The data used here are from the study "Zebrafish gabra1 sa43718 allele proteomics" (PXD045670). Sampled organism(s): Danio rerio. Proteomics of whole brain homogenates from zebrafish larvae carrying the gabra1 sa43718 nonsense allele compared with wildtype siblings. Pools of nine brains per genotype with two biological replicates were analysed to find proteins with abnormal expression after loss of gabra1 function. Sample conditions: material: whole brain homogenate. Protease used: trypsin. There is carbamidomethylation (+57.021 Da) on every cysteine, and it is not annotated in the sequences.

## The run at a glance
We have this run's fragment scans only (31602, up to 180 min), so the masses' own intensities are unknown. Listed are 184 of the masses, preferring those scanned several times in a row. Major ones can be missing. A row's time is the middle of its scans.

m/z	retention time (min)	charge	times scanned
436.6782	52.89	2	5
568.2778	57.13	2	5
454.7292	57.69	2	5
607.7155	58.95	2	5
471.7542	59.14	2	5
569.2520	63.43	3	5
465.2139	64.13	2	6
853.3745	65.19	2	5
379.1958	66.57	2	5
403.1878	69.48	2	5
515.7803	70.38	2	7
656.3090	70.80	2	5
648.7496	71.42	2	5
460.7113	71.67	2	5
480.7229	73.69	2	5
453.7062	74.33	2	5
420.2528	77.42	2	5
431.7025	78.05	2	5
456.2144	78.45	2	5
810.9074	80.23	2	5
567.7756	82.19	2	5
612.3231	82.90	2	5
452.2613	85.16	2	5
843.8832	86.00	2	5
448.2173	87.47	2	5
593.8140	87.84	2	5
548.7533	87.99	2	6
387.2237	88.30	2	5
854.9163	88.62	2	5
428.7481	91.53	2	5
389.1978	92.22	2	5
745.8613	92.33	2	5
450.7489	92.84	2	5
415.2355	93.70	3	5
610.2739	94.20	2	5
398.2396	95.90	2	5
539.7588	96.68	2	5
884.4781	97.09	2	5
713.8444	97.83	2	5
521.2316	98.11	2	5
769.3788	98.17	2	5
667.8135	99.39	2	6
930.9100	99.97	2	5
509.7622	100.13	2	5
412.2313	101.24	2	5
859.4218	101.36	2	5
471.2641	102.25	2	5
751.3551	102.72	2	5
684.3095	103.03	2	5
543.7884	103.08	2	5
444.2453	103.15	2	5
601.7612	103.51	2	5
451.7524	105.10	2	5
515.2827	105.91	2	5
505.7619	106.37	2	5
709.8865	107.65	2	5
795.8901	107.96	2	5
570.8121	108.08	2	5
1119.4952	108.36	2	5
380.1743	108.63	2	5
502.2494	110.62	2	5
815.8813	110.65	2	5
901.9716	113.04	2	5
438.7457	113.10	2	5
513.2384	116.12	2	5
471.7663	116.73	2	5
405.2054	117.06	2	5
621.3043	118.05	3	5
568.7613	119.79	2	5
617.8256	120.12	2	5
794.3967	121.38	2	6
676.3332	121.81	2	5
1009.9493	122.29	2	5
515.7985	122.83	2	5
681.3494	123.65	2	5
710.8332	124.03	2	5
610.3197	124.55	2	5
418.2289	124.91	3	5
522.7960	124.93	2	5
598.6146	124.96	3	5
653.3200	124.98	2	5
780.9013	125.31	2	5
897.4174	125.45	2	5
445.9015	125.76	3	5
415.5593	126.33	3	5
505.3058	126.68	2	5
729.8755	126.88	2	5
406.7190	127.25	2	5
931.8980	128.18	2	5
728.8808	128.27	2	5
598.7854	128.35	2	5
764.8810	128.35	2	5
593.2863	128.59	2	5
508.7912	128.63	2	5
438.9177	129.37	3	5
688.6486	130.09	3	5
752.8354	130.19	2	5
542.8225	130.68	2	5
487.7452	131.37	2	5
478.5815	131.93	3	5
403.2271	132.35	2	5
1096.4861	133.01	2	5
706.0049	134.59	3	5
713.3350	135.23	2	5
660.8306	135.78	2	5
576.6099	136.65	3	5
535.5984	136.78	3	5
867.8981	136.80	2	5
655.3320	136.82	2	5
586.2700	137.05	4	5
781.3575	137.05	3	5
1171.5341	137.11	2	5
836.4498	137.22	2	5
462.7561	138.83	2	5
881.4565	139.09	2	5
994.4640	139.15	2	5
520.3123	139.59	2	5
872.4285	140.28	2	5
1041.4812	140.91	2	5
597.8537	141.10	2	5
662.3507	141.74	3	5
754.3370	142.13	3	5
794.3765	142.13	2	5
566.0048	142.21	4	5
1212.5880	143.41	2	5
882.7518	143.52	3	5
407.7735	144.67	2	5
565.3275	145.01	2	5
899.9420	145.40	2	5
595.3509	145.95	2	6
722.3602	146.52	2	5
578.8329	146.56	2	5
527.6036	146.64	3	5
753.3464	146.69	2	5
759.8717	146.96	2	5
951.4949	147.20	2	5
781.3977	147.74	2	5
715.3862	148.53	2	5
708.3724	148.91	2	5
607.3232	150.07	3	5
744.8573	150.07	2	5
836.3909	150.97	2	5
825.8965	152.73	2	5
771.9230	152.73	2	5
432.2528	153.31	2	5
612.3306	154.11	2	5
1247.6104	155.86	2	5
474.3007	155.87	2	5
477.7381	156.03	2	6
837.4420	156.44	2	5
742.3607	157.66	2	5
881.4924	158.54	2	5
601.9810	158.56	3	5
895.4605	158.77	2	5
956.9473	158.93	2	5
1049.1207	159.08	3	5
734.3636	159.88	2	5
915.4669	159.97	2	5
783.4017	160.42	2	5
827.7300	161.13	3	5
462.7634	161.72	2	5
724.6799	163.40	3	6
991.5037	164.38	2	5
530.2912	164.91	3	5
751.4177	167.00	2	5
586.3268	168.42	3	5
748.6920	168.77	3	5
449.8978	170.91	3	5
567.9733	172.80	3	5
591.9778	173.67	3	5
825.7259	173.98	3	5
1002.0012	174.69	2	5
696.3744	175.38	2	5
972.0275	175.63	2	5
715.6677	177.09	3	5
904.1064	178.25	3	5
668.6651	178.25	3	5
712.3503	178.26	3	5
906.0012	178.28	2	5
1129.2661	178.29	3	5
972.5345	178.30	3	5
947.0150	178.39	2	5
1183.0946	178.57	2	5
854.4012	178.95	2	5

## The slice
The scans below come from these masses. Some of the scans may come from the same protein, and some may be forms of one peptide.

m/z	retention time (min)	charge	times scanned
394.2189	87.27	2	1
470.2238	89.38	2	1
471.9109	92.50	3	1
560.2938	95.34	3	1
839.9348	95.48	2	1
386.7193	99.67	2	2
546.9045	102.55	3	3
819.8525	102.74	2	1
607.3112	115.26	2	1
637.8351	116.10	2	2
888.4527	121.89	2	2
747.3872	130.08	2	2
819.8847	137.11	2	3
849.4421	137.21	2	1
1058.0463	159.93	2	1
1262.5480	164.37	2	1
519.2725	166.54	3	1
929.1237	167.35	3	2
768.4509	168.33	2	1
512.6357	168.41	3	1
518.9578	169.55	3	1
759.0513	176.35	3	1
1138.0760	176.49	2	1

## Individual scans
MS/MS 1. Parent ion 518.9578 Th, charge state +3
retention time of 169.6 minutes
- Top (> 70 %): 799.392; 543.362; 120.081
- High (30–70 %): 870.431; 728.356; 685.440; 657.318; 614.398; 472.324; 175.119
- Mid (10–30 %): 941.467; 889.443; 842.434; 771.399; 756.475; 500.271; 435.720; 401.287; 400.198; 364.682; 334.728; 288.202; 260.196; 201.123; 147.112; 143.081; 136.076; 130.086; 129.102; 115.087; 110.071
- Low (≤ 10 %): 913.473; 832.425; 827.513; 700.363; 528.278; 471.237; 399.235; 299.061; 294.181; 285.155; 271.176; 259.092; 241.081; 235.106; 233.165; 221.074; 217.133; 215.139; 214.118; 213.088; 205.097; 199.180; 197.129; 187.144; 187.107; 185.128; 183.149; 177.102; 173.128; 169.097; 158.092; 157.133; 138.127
Matched peaks: AA-CO internal 115.087 | AA internal 143.081 | AL-CO internal 157.133 | y1-NH3 158.092 | y1 175.119 | AL internal 185.128 | AAA internal 214.118 | EE-H2O internal 241.081 | EE internal 259.092 | y2-NH3 271.176 | AAAA internal 285.155 | y2 288.202 | b6 2+ 364.682 | b3 399.235 | b7 2+ 400.198 | y3 401.287 | b8 2+ 435.720 | b9 2+ 471.237 | y4 472.324 | b4 528.278 | y5 543.362 | y6 614.398 | b5 657.318 | y7 685.440 | a6 700.363 | b6 728.356 | y8 756.475 | a7 771.399 | b7 799.392 | y9 827.513 | a8 842.434 | b8 870.431 | a9 913.473 | b9 941.467
Putative peptide: RLEEEAAAAAAALLR (confident)

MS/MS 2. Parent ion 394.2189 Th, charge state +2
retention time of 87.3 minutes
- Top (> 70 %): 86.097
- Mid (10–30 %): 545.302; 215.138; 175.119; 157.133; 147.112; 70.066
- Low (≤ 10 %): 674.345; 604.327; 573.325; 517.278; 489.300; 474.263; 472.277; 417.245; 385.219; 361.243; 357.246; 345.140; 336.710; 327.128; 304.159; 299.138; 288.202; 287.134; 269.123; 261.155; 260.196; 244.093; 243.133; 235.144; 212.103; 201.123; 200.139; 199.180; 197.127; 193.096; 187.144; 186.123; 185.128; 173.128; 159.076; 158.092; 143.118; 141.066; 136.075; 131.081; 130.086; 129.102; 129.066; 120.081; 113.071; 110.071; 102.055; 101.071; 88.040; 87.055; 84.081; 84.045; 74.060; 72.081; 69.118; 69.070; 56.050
Matched peaks: immonium E-H2O 84.045 | immonium L/I 86.097 | AG-CO internal 101.071 | immonium E 102.055 | AG internal 129.066 | y1-NH3 158.092 | y1 175.119 | a2 215.138 | b2 243.133 | y2-NH3 287.134 | y2 304.159 | y3 417.245 | y4 474.263 | y5 545.302 | y6 674.345
Putative peptide: IEAGIER (fairly confident)

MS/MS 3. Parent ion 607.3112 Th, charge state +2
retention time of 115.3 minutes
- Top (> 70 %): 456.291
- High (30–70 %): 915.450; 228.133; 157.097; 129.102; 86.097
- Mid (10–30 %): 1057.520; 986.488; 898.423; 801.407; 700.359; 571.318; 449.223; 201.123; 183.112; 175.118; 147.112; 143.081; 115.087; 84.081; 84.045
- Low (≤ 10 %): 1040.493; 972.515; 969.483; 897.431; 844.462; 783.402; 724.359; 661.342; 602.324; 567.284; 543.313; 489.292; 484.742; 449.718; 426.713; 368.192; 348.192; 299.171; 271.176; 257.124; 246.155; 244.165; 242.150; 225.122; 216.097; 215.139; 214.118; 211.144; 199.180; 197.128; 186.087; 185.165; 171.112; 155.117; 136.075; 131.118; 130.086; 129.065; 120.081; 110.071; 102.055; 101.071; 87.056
Matched peaks: immonium E-H2O 84.045 | immonium L/I 86.097 | immonium N 87.056 | immonium E 102.055 | AA-CO internal 115.087 | a2 129.102 | AA internal 143.081 | b2 157.097 | VA internal 171.112 | y1 175.118 | AN internal 186.087 | PL internal 211.144 | NT internal 216.097 | b3 228.133 | VAA internal 242.150 | y2 246.155 | AAN internal 257.124 | a4 271.176 | b4 299.171 | y8-H2O 2+ 449.223 | y8-NH3 2+ 449.718 | y4 456.291 | y9-H2O 2+ 484.742 | y5 571.318 | y6 700.359 | y7-H2O 783.402 | y7 801.407 | y8-H2O 897.431 | y8-NH3 898.423 | y8 915.450 | y9 986.488 | y10-NH3 1040.493 | y10 1057.520
Putative peptide: GVAANTEDPLAR (confident)

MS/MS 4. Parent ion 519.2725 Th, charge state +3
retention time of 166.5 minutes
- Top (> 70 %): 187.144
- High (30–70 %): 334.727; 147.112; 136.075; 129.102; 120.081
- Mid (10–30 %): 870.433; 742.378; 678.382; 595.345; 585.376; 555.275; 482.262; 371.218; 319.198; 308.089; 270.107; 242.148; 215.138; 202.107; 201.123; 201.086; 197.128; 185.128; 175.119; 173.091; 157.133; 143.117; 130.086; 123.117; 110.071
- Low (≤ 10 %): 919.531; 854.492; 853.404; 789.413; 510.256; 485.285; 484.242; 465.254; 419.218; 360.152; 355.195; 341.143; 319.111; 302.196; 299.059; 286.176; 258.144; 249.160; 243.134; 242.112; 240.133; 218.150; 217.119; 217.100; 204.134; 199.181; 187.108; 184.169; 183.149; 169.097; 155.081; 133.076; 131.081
Matched peaks: y1-H2O 129.102 | y1-NH3 130.086 | immonium Y 136.075 | y1 147.112 | TA-H2O internal 155.081 | LA-CO internal 157.133 | TA internal 173.091 | LA internal 185.128 | a2 187.144 | b2-H2O 197.128 | AE internal 201.086 | y2-NH3 201.123 | b2 215.138 | y2 218.150 | LQ internal 242.148 | b3 286.176 | y3 319.198 | y4 482.262 | b5-H2O 484.242 | b6-H2O 555.275 | y5 595.345 | y6-CH4SO 678.382 | y6 742.378 | y7-NH3 853.404 | y7 870.433
Putative peptide: TLAESALQM[Oxidation]LYTAK (confident)

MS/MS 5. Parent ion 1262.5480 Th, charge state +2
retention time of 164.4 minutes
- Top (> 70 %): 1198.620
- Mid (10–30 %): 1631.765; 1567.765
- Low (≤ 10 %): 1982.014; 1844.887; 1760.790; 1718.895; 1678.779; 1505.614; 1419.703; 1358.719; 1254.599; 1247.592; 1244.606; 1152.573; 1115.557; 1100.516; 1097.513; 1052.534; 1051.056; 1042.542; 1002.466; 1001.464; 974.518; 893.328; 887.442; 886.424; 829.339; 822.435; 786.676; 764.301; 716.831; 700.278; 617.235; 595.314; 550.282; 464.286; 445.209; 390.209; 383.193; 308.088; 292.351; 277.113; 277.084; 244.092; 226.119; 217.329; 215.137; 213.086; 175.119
Matched peaks: b2-CH4SO 213.086 | GPA internal 226.119 | b2 277.084 | PAFE internal 445.209 | y5 595.314 | b6 617.235 | b7 764.301 | y7-CH4SO 822.435 | y7 886.424 | b8 893.328 | y8 1001.464 | y8 M+1 1002.466 | y9 1100.516 | y10 1247.592 | b14-H2O 1505.614 | y14-CH4SO 1567.765 | y14 1631.765 | y15 1760.790
Putative peptide: M[Oxidation]EDGPAFEPEGTFVDYQTTM[Oxidation]VK (fairly confident)

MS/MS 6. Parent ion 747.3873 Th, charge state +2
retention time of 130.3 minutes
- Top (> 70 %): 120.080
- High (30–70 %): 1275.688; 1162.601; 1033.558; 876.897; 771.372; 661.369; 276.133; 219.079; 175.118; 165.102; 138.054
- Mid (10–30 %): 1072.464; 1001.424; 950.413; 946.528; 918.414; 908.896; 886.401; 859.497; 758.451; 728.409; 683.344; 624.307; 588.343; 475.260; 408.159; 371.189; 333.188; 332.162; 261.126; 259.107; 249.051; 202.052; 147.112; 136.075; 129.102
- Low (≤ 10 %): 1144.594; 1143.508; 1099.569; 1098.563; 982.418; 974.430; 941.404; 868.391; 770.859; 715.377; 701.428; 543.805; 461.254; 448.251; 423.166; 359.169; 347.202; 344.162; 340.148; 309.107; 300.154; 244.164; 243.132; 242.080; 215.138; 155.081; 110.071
Matched peaks: b2-CH4SO 155.081 | y1 175.118 | b2 219.079 | b3 332.162 | y3 347.202 | y4 475.260 | y5 588.343 | y6 701.428 | y7 758.451 | y8 859.497 | y9 946.528 | y10 1033.558 | y11-H2O 1144.594 | y11 1162.601 | y12 1275.688
Putative peptide: AM[Oxidation]LESSTGLIQTAR (confident)
Likely interfering peptide: FQM[Oxidation]PDRGM[Oxidation]TAADDFYQGTR [z=3] - b2 276.133 | y3 333.188 | b3 423.166 | y5 624.307 | y6 771.372 | y7 886.401 | y8 1001.424 | y9 1072.464 | y10 1143.508

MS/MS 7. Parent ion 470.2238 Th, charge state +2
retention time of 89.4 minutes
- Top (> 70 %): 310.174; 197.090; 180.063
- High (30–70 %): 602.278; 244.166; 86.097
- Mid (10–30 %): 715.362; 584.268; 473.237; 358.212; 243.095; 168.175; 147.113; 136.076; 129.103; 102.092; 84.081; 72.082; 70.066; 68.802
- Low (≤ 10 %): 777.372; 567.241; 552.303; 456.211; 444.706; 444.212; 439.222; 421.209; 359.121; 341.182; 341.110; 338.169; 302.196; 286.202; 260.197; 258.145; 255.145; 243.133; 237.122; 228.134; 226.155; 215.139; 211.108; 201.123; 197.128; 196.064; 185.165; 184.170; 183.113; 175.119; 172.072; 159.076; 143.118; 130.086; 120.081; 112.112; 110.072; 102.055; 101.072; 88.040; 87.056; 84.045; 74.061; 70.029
Matched peaks: immonium T 74.061 | immonium E-H2O 84.045 | immonium K-NH3 84.081 | immonium L/I 86.097 | a1 87.056 | immonium D 88.040 | immonium E 102.055 | y1-H2O 129.103 | y1-NH3 130.086 | immonium Y 136.076 | y1 147.113 | b2 172.072 | y2 310.174 | y3-H2O 421.209 | y3 439.222 | y4 552.303
Putative peptide: NGDTLEYK (confident)

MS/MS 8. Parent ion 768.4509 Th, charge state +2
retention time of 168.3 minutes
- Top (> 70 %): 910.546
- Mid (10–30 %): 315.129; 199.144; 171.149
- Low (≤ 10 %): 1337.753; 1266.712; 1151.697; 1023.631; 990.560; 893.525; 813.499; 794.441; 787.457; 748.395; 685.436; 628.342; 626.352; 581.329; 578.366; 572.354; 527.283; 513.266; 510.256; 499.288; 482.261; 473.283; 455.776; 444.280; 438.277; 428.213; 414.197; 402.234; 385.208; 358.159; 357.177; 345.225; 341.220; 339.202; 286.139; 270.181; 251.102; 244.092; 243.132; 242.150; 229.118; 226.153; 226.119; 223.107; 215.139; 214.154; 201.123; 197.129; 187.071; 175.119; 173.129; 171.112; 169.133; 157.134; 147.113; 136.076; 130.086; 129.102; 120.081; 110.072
Matched peaks: VA internal 171.112 | a2 171.149 | y1 175.119 | AD internal 187.071 | b2 199.144 | QI-CO internal 214.154 | PQ internal 226.119 | QI internal 242.150 | DQ internal 244.092 | b3 270.181 | VAD internal 286.139 | ADQ internal 315.129 | QIP internal 339.202 | QLV internal 341.220 | y3 345.225 | DQI internal 357.177 | b4 385.208 | VADQ internal 414.197 | ADQI internal 428.213 | y8 2+ 455.776 | y4 473.283 | b5 513.266 | y5 572.354 | b6 626.352 | y6 685.436 | y7 813.499 | y8-NH3 893.525 | y8 910.546 | y9 1023.631 | y10 1151.697 | y11 1266.712 | y12 1337.753
Putative peptide: VVADQIPQLVQGLR (confident)

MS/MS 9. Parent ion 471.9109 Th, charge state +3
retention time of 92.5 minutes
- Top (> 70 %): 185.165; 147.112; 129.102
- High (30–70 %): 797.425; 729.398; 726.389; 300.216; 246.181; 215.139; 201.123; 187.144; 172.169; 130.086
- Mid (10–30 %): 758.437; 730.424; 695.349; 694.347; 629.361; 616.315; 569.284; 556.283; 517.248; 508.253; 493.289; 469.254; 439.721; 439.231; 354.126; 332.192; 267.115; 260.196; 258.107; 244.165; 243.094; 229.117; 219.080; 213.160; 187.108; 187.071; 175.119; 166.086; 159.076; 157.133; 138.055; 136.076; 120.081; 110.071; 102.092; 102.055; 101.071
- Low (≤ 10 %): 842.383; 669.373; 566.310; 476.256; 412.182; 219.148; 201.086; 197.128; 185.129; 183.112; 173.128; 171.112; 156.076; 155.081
Matched peaks: immonium E 102.055 | immonium H 110.071 | y1-H2O 129.102 | y1-NH3 130.086 | y1 147.112 | a2 185.165 | y2-NH3 201.123 | b2 213.160 | GEA internal 258.107 | y3 332.192 | y4 469.254 | y10-CH4SO 2+ 476.256 | y10 2+ 508.253 | y5 556.283 | y6 669.373 | y7 726.389 | y8 797.425
Putative peptide: VLGEAM[Oxidation]AGISHNAK (confident)

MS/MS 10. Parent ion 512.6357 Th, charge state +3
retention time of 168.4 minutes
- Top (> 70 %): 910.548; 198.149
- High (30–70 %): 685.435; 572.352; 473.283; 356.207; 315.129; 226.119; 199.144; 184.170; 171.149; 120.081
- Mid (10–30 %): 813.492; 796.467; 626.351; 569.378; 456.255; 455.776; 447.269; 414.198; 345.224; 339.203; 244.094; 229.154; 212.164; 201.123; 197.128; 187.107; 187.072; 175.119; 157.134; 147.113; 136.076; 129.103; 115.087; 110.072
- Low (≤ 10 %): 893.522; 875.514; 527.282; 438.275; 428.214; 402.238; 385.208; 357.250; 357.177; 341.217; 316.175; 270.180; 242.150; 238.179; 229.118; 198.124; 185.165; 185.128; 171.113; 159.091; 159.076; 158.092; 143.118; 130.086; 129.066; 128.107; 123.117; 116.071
The same neutral mass as scan 8, at another charge and at about the same time. Recurring here: that scan's y1, y3, y4, y5, y6, y7, y8 and y8 2+.
Matched peaks: VA-CO internal 143.118 | y1-NH3 158.092 | AD-CO internal 159.076 | VA internal 171.113 | a2 171.149 | y1 175.119 | AD internal 187.072 | PQ-CO internal 198.124 | b2 199.144 | PQ internal 226.119 | QI internal 242.150 | DQ internal 244.094 | b3 270.180 | ADQ internal 315.129 | QIP internal 339.203 | QLV internal 341.217 | y3 345.224 | DQI internal 357.177 | b4 385.208 | VADQ internal 414.198 | ADQI internal 428.214 | y8-NH3 2+ 447.269 | y8 2+ 455.776 | y4-NH3 456.255 | y4 473.283 | y5 572.352 | b6 626.351 | y6 685.435 | y7-NH3 796.467 | y7 813.492 | y8-NH3 893.522 | y8 910.548
Putative peptide: VVADQIPQLVQGLR (confident)

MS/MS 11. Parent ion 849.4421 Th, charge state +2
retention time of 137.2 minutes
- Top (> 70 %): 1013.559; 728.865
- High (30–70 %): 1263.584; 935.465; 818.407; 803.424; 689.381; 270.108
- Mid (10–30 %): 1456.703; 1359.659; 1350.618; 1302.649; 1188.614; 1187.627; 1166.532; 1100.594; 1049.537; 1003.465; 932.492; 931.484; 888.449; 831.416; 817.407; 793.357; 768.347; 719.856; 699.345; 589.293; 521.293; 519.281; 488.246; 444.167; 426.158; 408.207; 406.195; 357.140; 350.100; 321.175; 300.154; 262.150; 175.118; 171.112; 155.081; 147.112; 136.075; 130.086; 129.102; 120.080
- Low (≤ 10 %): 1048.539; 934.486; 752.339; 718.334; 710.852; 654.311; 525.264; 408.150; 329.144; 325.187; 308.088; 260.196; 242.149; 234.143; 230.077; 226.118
Matched peaks: y1-H2O 129.102 | y1-NH3 130.086 | y1 147.112 | PG internal 155.081 | b2 171.112 | GAP internal 226.118 | y2 234.143 | b3 242.149 | PGD internal 270.108 | y3 321.175 | PIN internal 325.187 | PGDS internal 357.140 | y4 408.207 | y5 521.293 | y7 689.381 | y15-H2O 2+ 719.856 | y15 2+ 728.865 | y8 803.424 | y10 1013.559 | y11 1100.594 | y12 1187.627 | y13 1302.649 | y14 1359.659
Putative peptide: LGAPGDSSPINPALSSSK (confident)
Likely interfering peptide: DSM[Oxidation]SPYDGLETPESR [z=2] - y1 175.118 | y2 262.150 | b3 350.100 | y4 488.246 | y5 589.293 | y6 718.334 | y7 831.416 | y9 1003.465 | y10 1166.532 | y11 1263.584 | y12 1350.618

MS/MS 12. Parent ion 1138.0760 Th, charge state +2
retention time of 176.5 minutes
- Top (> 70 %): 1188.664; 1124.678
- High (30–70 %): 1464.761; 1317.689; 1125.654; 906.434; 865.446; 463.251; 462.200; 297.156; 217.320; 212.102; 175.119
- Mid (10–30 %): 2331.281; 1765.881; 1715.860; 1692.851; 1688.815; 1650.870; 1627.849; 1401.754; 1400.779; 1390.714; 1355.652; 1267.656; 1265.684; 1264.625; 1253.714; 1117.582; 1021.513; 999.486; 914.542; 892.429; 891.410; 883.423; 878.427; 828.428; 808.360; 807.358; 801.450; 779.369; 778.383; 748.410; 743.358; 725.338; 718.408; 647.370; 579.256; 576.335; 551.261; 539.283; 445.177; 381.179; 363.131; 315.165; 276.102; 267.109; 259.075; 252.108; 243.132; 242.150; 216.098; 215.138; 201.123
Matched peaks: AIG internal 242.150 | b3-H2O 297.156 | b3 315.165 | SQM[Oxidation] internal 363.131 | b4-NH3 445.177 | b4 462.200 | y5 463.251 | y6 576.335 | y7 647.370 | y8 718.408 | y9 865.446 | y12 1188.664 | y13-CH4SO 1253.714 | y14-CH4SO 1400.779 | y14 1464.761 | y15 1627.849 | y16-CH4SO 1650.870
Putative peptide: VSQM[Oxidation]VSYFEPLIM[Oxidation]AAIGTASK (confident)

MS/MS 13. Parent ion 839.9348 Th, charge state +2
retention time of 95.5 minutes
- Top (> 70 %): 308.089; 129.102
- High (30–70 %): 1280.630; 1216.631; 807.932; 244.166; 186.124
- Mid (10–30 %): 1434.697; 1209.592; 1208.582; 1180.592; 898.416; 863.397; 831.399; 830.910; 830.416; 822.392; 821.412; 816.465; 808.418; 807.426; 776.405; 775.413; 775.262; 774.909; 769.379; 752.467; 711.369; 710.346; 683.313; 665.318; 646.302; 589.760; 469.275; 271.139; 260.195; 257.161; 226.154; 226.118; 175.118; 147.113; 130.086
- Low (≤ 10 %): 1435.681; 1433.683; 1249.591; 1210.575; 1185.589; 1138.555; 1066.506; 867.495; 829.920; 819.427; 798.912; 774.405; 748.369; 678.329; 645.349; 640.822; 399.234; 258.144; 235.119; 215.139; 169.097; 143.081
Matched peaks: y1-H2O 129.102 | y1-NH3 130.086 | b2 143.081 | y1 147.113 | a3 186.124 | AGK internal 257.161 | y2 260.195 | b4 271.139 | b5 399.234 | b12 2+ 589.760 | y11 2+ 640.822 | b13 2+ 646.302 | b14 2+ 710.346 | b8 748.369 | y7-CH4SO 752.467 | prec-CH4SO 2+ 807.932 | y7 816.465 | b9 863.397 | y8-CH4SO 867.495 | y11-CH4SO 1216.631 | y11 1280.630
Putative peptide: AAAGKPHDDPAM[Oxidation]LQLK (confident)

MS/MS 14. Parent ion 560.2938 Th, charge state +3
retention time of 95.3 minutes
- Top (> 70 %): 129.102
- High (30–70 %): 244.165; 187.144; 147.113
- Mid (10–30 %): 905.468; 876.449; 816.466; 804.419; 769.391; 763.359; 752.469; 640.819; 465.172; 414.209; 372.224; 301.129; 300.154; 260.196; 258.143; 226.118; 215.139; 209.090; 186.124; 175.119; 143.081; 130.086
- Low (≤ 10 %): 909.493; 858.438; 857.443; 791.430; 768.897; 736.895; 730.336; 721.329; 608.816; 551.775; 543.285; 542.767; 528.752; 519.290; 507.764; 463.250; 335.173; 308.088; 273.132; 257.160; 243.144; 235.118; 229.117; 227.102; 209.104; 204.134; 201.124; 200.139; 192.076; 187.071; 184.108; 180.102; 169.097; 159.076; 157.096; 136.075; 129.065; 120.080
The same neutral mass as scan 13, in a different charge state and at about the same time. The peaks in common include scan 13's b2, y1, y2, y7 and y11 2+.
Matched peaks: y1-H2O 129.102 | y1-NH3 130.086 | b2 143.081 | y1 147.113 | a3 186.124 | AGK internal 257.160 | y2 260.196 | PHDD internal 465.172 | y11-CH4SO 2+ 608.816 | y11 2+ 640.819 | y14-CH4SO 2+ 736.895 | y7-CH4SO 752.469 | y14 2+ 768.897 | y15 2+ 804.419 | y7 816.466
Putative peptide: AAAGKPHDDPAM[Oxidation]LQLK (fairly confident)

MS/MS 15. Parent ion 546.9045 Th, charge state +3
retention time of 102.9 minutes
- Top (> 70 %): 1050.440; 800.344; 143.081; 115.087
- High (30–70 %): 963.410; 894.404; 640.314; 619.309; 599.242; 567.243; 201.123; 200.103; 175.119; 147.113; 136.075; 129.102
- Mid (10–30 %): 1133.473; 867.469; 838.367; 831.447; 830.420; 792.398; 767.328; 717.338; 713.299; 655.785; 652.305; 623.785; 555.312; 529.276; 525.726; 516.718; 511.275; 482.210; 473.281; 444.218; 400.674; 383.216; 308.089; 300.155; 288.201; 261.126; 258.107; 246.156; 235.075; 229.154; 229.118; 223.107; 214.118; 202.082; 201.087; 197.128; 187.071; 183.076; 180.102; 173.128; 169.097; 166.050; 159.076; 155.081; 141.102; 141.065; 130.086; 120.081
Matched peaks: a2 115.087 | immonium Y 136.075 | b2 143.081 | AD-CO internal 159.076 | y1 175.119 | AD internal 187.071 | DL-CO internal 201.123 | b3 214.118 | DL internal 229.118 | M[Oxidation]S internal 235.075 | y2 246.156 | EQ internal 258.107 | LM[Oxidation] internal 261.126 | ADL internal 300.155 | y3 383.216 | y6 2+ 400.674 | y7 2+ 482.210 | y4 511.275 | y8-H2O 2+ 516.718 | y8 2+ 525.726 | y9-CH4SO 2+ 567.243 | y9 2+ 599.242 | y10-CH4SO 2+ 623.785 | y5 640.314 | y10 2+ 655.785 | y11 2+ 713.299 | y6 800.344 | y7 963.410 | y8 1050.440 | y9-CH4SO 1133.473
Putative peptide: AAADLM[Oxidation]SYCEQHAR (confident)

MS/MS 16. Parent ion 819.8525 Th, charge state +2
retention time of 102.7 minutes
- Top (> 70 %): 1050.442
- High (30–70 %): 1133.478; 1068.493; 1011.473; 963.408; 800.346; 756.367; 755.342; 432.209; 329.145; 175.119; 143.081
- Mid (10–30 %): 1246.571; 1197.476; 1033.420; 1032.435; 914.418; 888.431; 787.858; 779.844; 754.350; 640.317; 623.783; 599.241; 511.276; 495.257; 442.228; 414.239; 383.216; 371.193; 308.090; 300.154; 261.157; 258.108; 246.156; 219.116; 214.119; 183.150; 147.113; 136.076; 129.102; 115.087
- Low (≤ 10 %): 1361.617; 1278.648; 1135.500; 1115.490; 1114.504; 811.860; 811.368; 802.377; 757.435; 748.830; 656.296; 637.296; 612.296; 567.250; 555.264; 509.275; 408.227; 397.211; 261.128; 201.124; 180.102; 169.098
The same neutral mass as scan 15, at another charge and at about the same time. The peaks in common include that scan's y2, y3, y4, y5, y6, y7, y8 and y9 2+.
Matched peaks: a2 115.087 | immonium Y 136.076 | b2 143.081 | y1 175.119 | b3 214.119 | y2 246.156 | EQ internal 258.108 | LM[Oxidation] internal 261.128 | ADL internal 300.154 | b4 329.145 | AADL internal 371.193 | y3 383.216 | b5 442.228 | y4 511.276 | y9 2+ 599.241 | b7-CH4SO 612.296 | y5 640.317 | prec-CH4SO 2+ 787.858 | y6 800.346 | y7 963.408 | y8-H2O 1032.435 | y8-NH3 1033.420 | y8 1050.442 | y9-CH4SO 1133.478 | y9 1197.476
Putative peptide: AAADLM[Oxidation]SYCEQHAR (confident)

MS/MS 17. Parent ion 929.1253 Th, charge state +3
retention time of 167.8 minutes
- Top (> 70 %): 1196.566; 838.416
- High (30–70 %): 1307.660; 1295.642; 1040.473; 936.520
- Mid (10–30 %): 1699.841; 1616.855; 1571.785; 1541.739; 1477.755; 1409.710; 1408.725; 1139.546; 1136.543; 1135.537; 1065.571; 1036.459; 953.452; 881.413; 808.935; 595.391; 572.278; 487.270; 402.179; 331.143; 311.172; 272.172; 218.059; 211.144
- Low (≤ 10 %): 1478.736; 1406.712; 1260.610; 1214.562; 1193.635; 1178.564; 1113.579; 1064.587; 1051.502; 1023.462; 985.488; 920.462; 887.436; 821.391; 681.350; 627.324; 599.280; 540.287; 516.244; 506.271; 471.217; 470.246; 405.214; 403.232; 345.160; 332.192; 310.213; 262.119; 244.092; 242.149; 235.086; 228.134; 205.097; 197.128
Matched peaks: CG internal 218.059 | LCG internal 331.143 | y3 332.192 | b3 345.160 | b4 402.179 | y4 403.232 | GAYL internal 405.214 | y5 540.287 | y6 627.324 | y8-NH3 821.391 | y8 838.416 | b9 887.436 | y9 953.452 | y20 2+ 985.488 | y10-NH3 1023.462 | y10 1040.473 | y11 1139.546 | y12-H2O 1178.564 | y12 1196.566 | b13 1214.562 | y13 1295.642 | y14 1408.725 | y15 1571.785 | y17 1699.841
Putative peptide: ALCGLTEAAAQGAYLVGVSDPNSHAGQK (confident)

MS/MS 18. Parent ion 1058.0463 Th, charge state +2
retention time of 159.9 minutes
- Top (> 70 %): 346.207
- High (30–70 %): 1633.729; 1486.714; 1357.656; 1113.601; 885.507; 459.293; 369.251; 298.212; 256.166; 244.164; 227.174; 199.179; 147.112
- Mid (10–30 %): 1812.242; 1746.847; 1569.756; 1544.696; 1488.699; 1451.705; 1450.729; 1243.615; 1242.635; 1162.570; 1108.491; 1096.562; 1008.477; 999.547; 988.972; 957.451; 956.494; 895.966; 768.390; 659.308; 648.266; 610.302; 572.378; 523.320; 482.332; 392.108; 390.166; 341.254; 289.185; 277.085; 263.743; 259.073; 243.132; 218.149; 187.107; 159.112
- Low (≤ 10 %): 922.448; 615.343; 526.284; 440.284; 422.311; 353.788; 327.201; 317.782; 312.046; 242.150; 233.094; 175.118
Matched peaks: y1 147.112 | a2 199.179 | y2 218.149 | b2 227.174 | QL internal 242.150 | LAA internal 256.166 | M[Oxidation]E-H2O internal 259.073 | M[Oxidation]E internal 277.085 | y3 289.185 | b3 298.212 | a4 341.254 | y4 346.207 | b4 369.251 | LM[Oxidation]E internal 390.166 | M[Oxidation]ED internal 392.108 | y5 459.293 | b5 482.332 | y6 572.378 | y9 885.507 | y10 999.547 | y12-NH3 1096.562 | y12 1113.601 | y13 1242.635 | y14 1357.656 | y15 1486.714 | y16 1633.729 | y17 1746.847
Putative peptide: LLAALM[Oxidation]EDEGGNGQQLLGAAK (confident)

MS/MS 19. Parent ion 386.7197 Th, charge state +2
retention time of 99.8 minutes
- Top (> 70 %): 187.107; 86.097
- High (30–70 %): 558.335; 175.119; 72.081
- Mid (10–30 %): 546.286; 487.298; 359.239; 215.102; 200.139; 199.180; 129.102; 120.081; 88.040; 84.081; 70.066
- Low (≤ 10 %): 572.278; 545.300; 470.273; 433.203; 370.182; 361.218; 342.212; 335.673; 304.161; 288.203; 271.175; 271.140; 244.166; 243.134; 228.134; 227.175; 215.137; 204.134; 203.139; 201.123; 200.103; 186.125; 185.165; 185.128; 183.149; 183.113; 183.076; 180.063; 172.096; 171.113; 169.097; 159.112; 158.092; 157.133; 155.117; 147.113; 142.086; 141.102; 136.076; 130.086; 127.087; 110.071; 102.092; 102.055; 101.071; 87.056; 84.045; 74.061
Matched peaks: immonium V 72.081 | immonium Q-NH3 84.045 | immonium L/I 86.097 | a1 88.040 | immonium Q 101.071 | AL-CO internal 157.133 | y1-NH3 158.092 | VA internal 171.113 | y1 175.119 | AL internal 185.128 | a2 187.107 | AQ internal 200.103 | b2 215.102 | AQA internal 271.140 | y2-NH3 271.175 | y2 288.203 | y3-NH3 342.212 | y3 359.239 | y4-NH3 470.273 | y4 487.298 | y5 558.335
Putative peptide: DVAQALR (confident)

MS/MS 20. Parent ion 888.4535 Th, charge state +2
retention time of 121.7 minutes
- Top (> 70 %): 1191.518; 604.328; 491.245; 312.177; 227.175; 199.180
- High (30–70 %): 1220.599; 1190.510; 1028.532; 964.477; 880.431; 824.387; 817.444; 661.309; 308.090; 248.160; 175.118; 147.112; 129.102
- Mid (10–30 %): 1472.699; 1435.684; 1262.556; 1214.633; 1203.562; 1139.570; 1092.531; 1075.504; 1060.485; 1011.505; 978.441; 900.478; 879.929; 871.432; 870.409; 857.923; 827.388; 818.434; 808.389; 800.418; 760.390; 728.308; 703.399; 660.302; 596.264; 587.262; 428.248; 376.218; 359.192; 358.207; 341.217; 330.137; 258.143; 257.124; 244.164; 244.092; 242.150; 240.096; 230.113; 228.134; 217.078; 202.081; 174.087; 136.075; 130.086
Matched peaks: y1-H2O 129.102 | y1-NH3 130.086 | y1 147.112 | NS-CO internal 174.087 | a2 199.180 | NS internal 202.081 | b2 227.175 | LN internal 228.134 | QT internal 230.113 | DQ internal 244.092 | y2 248.160 | QQ internal 257.124 | NSQ internal 330.137 | b3 341.217 | y3-H2O 358.207 | y3-NH3 359.192 | y3 376.218 | b4 428.248 | y4 491.245 | y5 604.328 | y6 703.399 | y7-NH3 800.418 | y7 817.444 | prec-NH3 2+ 879.929 | y8-CH4SO 900.478 | y8 964.477 | y9-CH4SO 1028.532 | y9-NH3 1075.504 | y9 1092.531 | y10-NH3 1203.562 | y10 1220.599 | y12 1435.684
Putative peptide: ILNSQQQM[Oxidation]NVLDQTK (confident)

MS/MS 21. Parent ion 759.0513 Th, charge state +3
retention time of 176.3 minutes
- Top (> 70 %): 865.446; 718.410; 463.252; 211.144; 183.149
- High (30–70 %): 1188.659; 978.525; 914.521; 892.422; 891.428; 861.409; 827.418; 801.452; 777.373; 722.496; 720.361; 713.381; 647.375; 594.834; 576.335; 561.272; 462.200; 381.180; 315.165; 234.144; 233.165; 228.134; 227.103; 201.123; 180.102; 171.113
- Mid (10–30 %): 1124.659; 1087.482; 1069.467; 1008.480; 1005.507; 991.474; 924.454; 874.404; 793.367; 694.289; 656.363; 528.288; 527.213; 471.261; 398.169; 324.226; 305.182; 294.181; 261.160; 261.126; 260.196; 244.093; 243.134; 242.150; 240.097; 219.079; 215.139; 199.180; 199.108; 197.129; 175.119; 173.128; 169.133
Same neutral mass as scan 12, in a different charge state and at about the same time. Shared peaks include scan 12's b3, b4, y5, y6, y7, y8, y9 and y12.
Matched peaks: y2 234.144 | AIG internal 242.150 | y3 305.182 | b3 315.165 | PLI internal 324.226 | SYF internal 398.169 | b4 462.200 | y5 463.252 | PLIM[Oxidation] internal 471.261 | SYFE internal 527.213 | b5 561.272 | y6 576.335 | y12 2+ 594.834 | y7 647.375 | y8 718.410 | b7-H2O 793.367 | y9 865.446 | y10 978.525 | b9-H2O 1069.467 | b9 1087.482 | y12 1188.659
Putative peptide: VSQM[Oxidation]VSYFEPLIM[Oxidation]AAIGTASK (confident)

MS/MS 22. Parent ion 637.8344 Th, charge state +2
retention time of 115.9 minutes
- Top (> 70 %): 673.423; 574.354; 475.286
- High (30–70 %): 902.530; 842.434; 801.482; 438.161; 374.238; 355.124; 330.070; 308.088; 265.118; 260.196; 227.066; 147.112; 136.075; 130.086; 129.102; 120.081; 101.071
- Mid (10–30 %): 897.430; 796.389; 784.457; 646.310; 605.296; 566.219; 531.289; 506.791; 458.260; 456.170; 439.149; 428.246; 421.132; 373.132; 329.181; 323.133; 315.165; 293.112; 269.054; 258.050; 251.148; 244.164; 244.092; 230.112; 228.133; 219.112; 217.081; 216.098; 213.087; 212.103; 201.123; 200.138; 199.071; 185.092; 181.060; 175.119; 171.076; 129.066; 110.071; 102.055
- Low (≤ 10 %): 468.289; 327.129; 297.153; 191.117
Matched peaks: immonium Q 101.071 | a1 102.055 | y1-H2O 129.102 | y1-NH3 130.086 | y1 147.112 | QV-CO internal 200.138 | VT internal 201.123 | QT-H2O internal 212.103 | TN internal 216.098 | a2 217.081 | b2-H2O 227.066 | QV internal 228.133 | QT internal 230.112 | DQ internal 244.092 | y2 260.196 | VTN-H2O internal 297.153 | VTN internal 315.165 | TQV internal 329.181 | b3-H2O 355.124 | b3 373.132 | y3 374.238 | TQVV internal 428.246 | b4-H2O 456.170 | y4-NH3 458.260 | y4 475.286 | y9-H2O 2+ 506.791 | y5 574.354 | y6 673.423 | y7-NH3 784.457 | y7 801.482 | y8 902.530
Putative peptide: EDQTQVVTNLK (confident)

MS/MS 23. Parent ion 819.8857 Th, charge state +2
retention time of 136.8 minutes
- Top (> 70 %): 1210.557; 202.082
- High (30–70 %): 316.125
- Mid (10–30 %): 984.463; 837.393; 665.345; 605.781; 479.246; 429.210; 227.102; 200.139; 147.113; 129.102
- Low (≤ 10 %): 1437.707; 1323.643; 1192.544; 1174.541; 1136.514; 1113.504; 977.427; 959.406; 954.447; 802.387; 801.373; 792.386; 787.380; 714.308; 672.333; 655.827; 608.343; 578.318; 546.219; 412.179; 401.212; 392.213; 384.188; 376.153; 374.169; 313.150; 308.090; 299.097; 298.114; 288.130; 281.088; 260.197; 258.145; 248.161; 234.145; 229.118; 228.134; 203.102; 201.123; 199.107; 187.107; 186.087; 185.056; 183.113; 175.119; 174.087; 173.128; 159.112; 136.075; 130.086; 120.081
Matched peaks: immonium F 120.081 | y1-H2O 129.102 | y1-NH3 130.086 | y1 147.113 | SV-CO internal 159.112 | a2 174.087 | b2-NH3 185.056 | SV internal 187.107 | PE-CO internal 199.107 | NL-CO internal 200.139 | b2 202.082 | PE internal 227.102 | NL internal 228.134 | y2 234.145 | a3 288.130 | b3-H2O 298.114 | b3-NH3 299.097 | b3 316.125 | PEF internal 374.169 | y4 392.213 | a4 401.212 | b4-NH3 412.179 | b4 429.210 | y5 479.246 | PEFGD internal 546.219 | y6 578.318 | y12 2+ 605.781 | y7 665.345 | y9 837.393 | y10 984.463 | y11 1113.504 | y12-H2O 1192.544 | y12 1210.557 | y13 1323.643
Putative peptide: NSNLPEFGDSVSSASK (confident)

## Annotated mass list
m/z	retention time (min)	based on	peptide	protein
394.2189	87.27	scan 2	IEAGIER	gng7
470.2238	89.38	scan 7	NGDTLEYK	tln1
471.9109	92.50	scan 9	VLGEAM[Oxidation]AGISHNAK	tln1
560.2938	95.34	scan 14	AAAGKPHDDPAM[Oxidation]LQLK	tln1
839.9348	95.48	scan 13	AAAGKPHDDPAM[Oxidation]LQLK	tln1
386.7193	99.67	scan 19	DVAQALR	tln1
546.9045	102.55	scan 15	AAADLM[Oxidation]SYCEQHAR	gng7
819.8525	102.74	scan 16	AAADLM[Oxidation]SYCEQHAR	gng7
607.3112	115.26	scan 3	GVAANTEDPLAR	tln1
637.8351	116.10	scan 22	EDQTQVVTNLK	tln1
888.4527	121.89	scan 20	ILNSQQQM[Oxidation]NVLDQTK	tln1
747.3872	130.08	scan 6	AM[Oxidation]LESSTGLIQTAR	tln1
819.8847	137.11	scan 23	NSNLPEFGDSVSSASK	tln1
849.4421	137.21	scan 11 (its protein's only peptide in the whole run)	LGAPGDSSPINPALSSSK	znf609b (rests on one peptide)
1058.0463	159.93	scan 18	LLAALM[Oxidation]EDEGGNGQQLLGAAK	tln1
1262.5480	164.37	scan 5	M[Oxidation]EDGPAFEPEGTFVDYQTTM[Oxidation]VK	tln1
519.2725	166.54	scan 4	TLAESALQM[Oxidation]LYTAK	tln1
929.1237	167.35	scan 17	ALCGLTEAAAQGAYLVGVSDPNSHAGQK	tln1
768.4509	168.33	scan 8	VVADQIPQLVQGLR	tln1
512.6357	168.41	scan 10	VVADQIPQLVQGLR	tln1
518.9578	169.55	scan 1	RLEEEAAAAAAALLR	gigyf2
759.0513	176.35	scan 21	VSQM[Oxidation]VSYFEPLIM[Oxidation]AAIGTASK	tln1
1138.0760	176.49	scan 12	VSQM[Oxidation]VSYFEPLIM[Oxidation]AAIGTASK	tln1

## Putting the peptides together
- Scans 2, 15 and 16: 2 peptides of Guanine nucleotide-binding protein subunit gamma (gng7, Q6DGZ5). These scans cover residues 19-25 and 31-44 of its 68 residues.
- Scans 3, 4, 5, 6, 7, 8, 9, 10, 12, 13, 14, 17, 18, 19, 20, 21, 22 and 23: 15 peptides of Talin-1 isoform X1 (tln1, A0A8M2B1K5). These scans cover residues 75-82, 593-613, 976-989, 1141-1147, 1155-1166, 1314-1324, 1420-1477, 1623-1636, 1749-1798, 1855-1876 and 2117-2132 of its 2560 residues.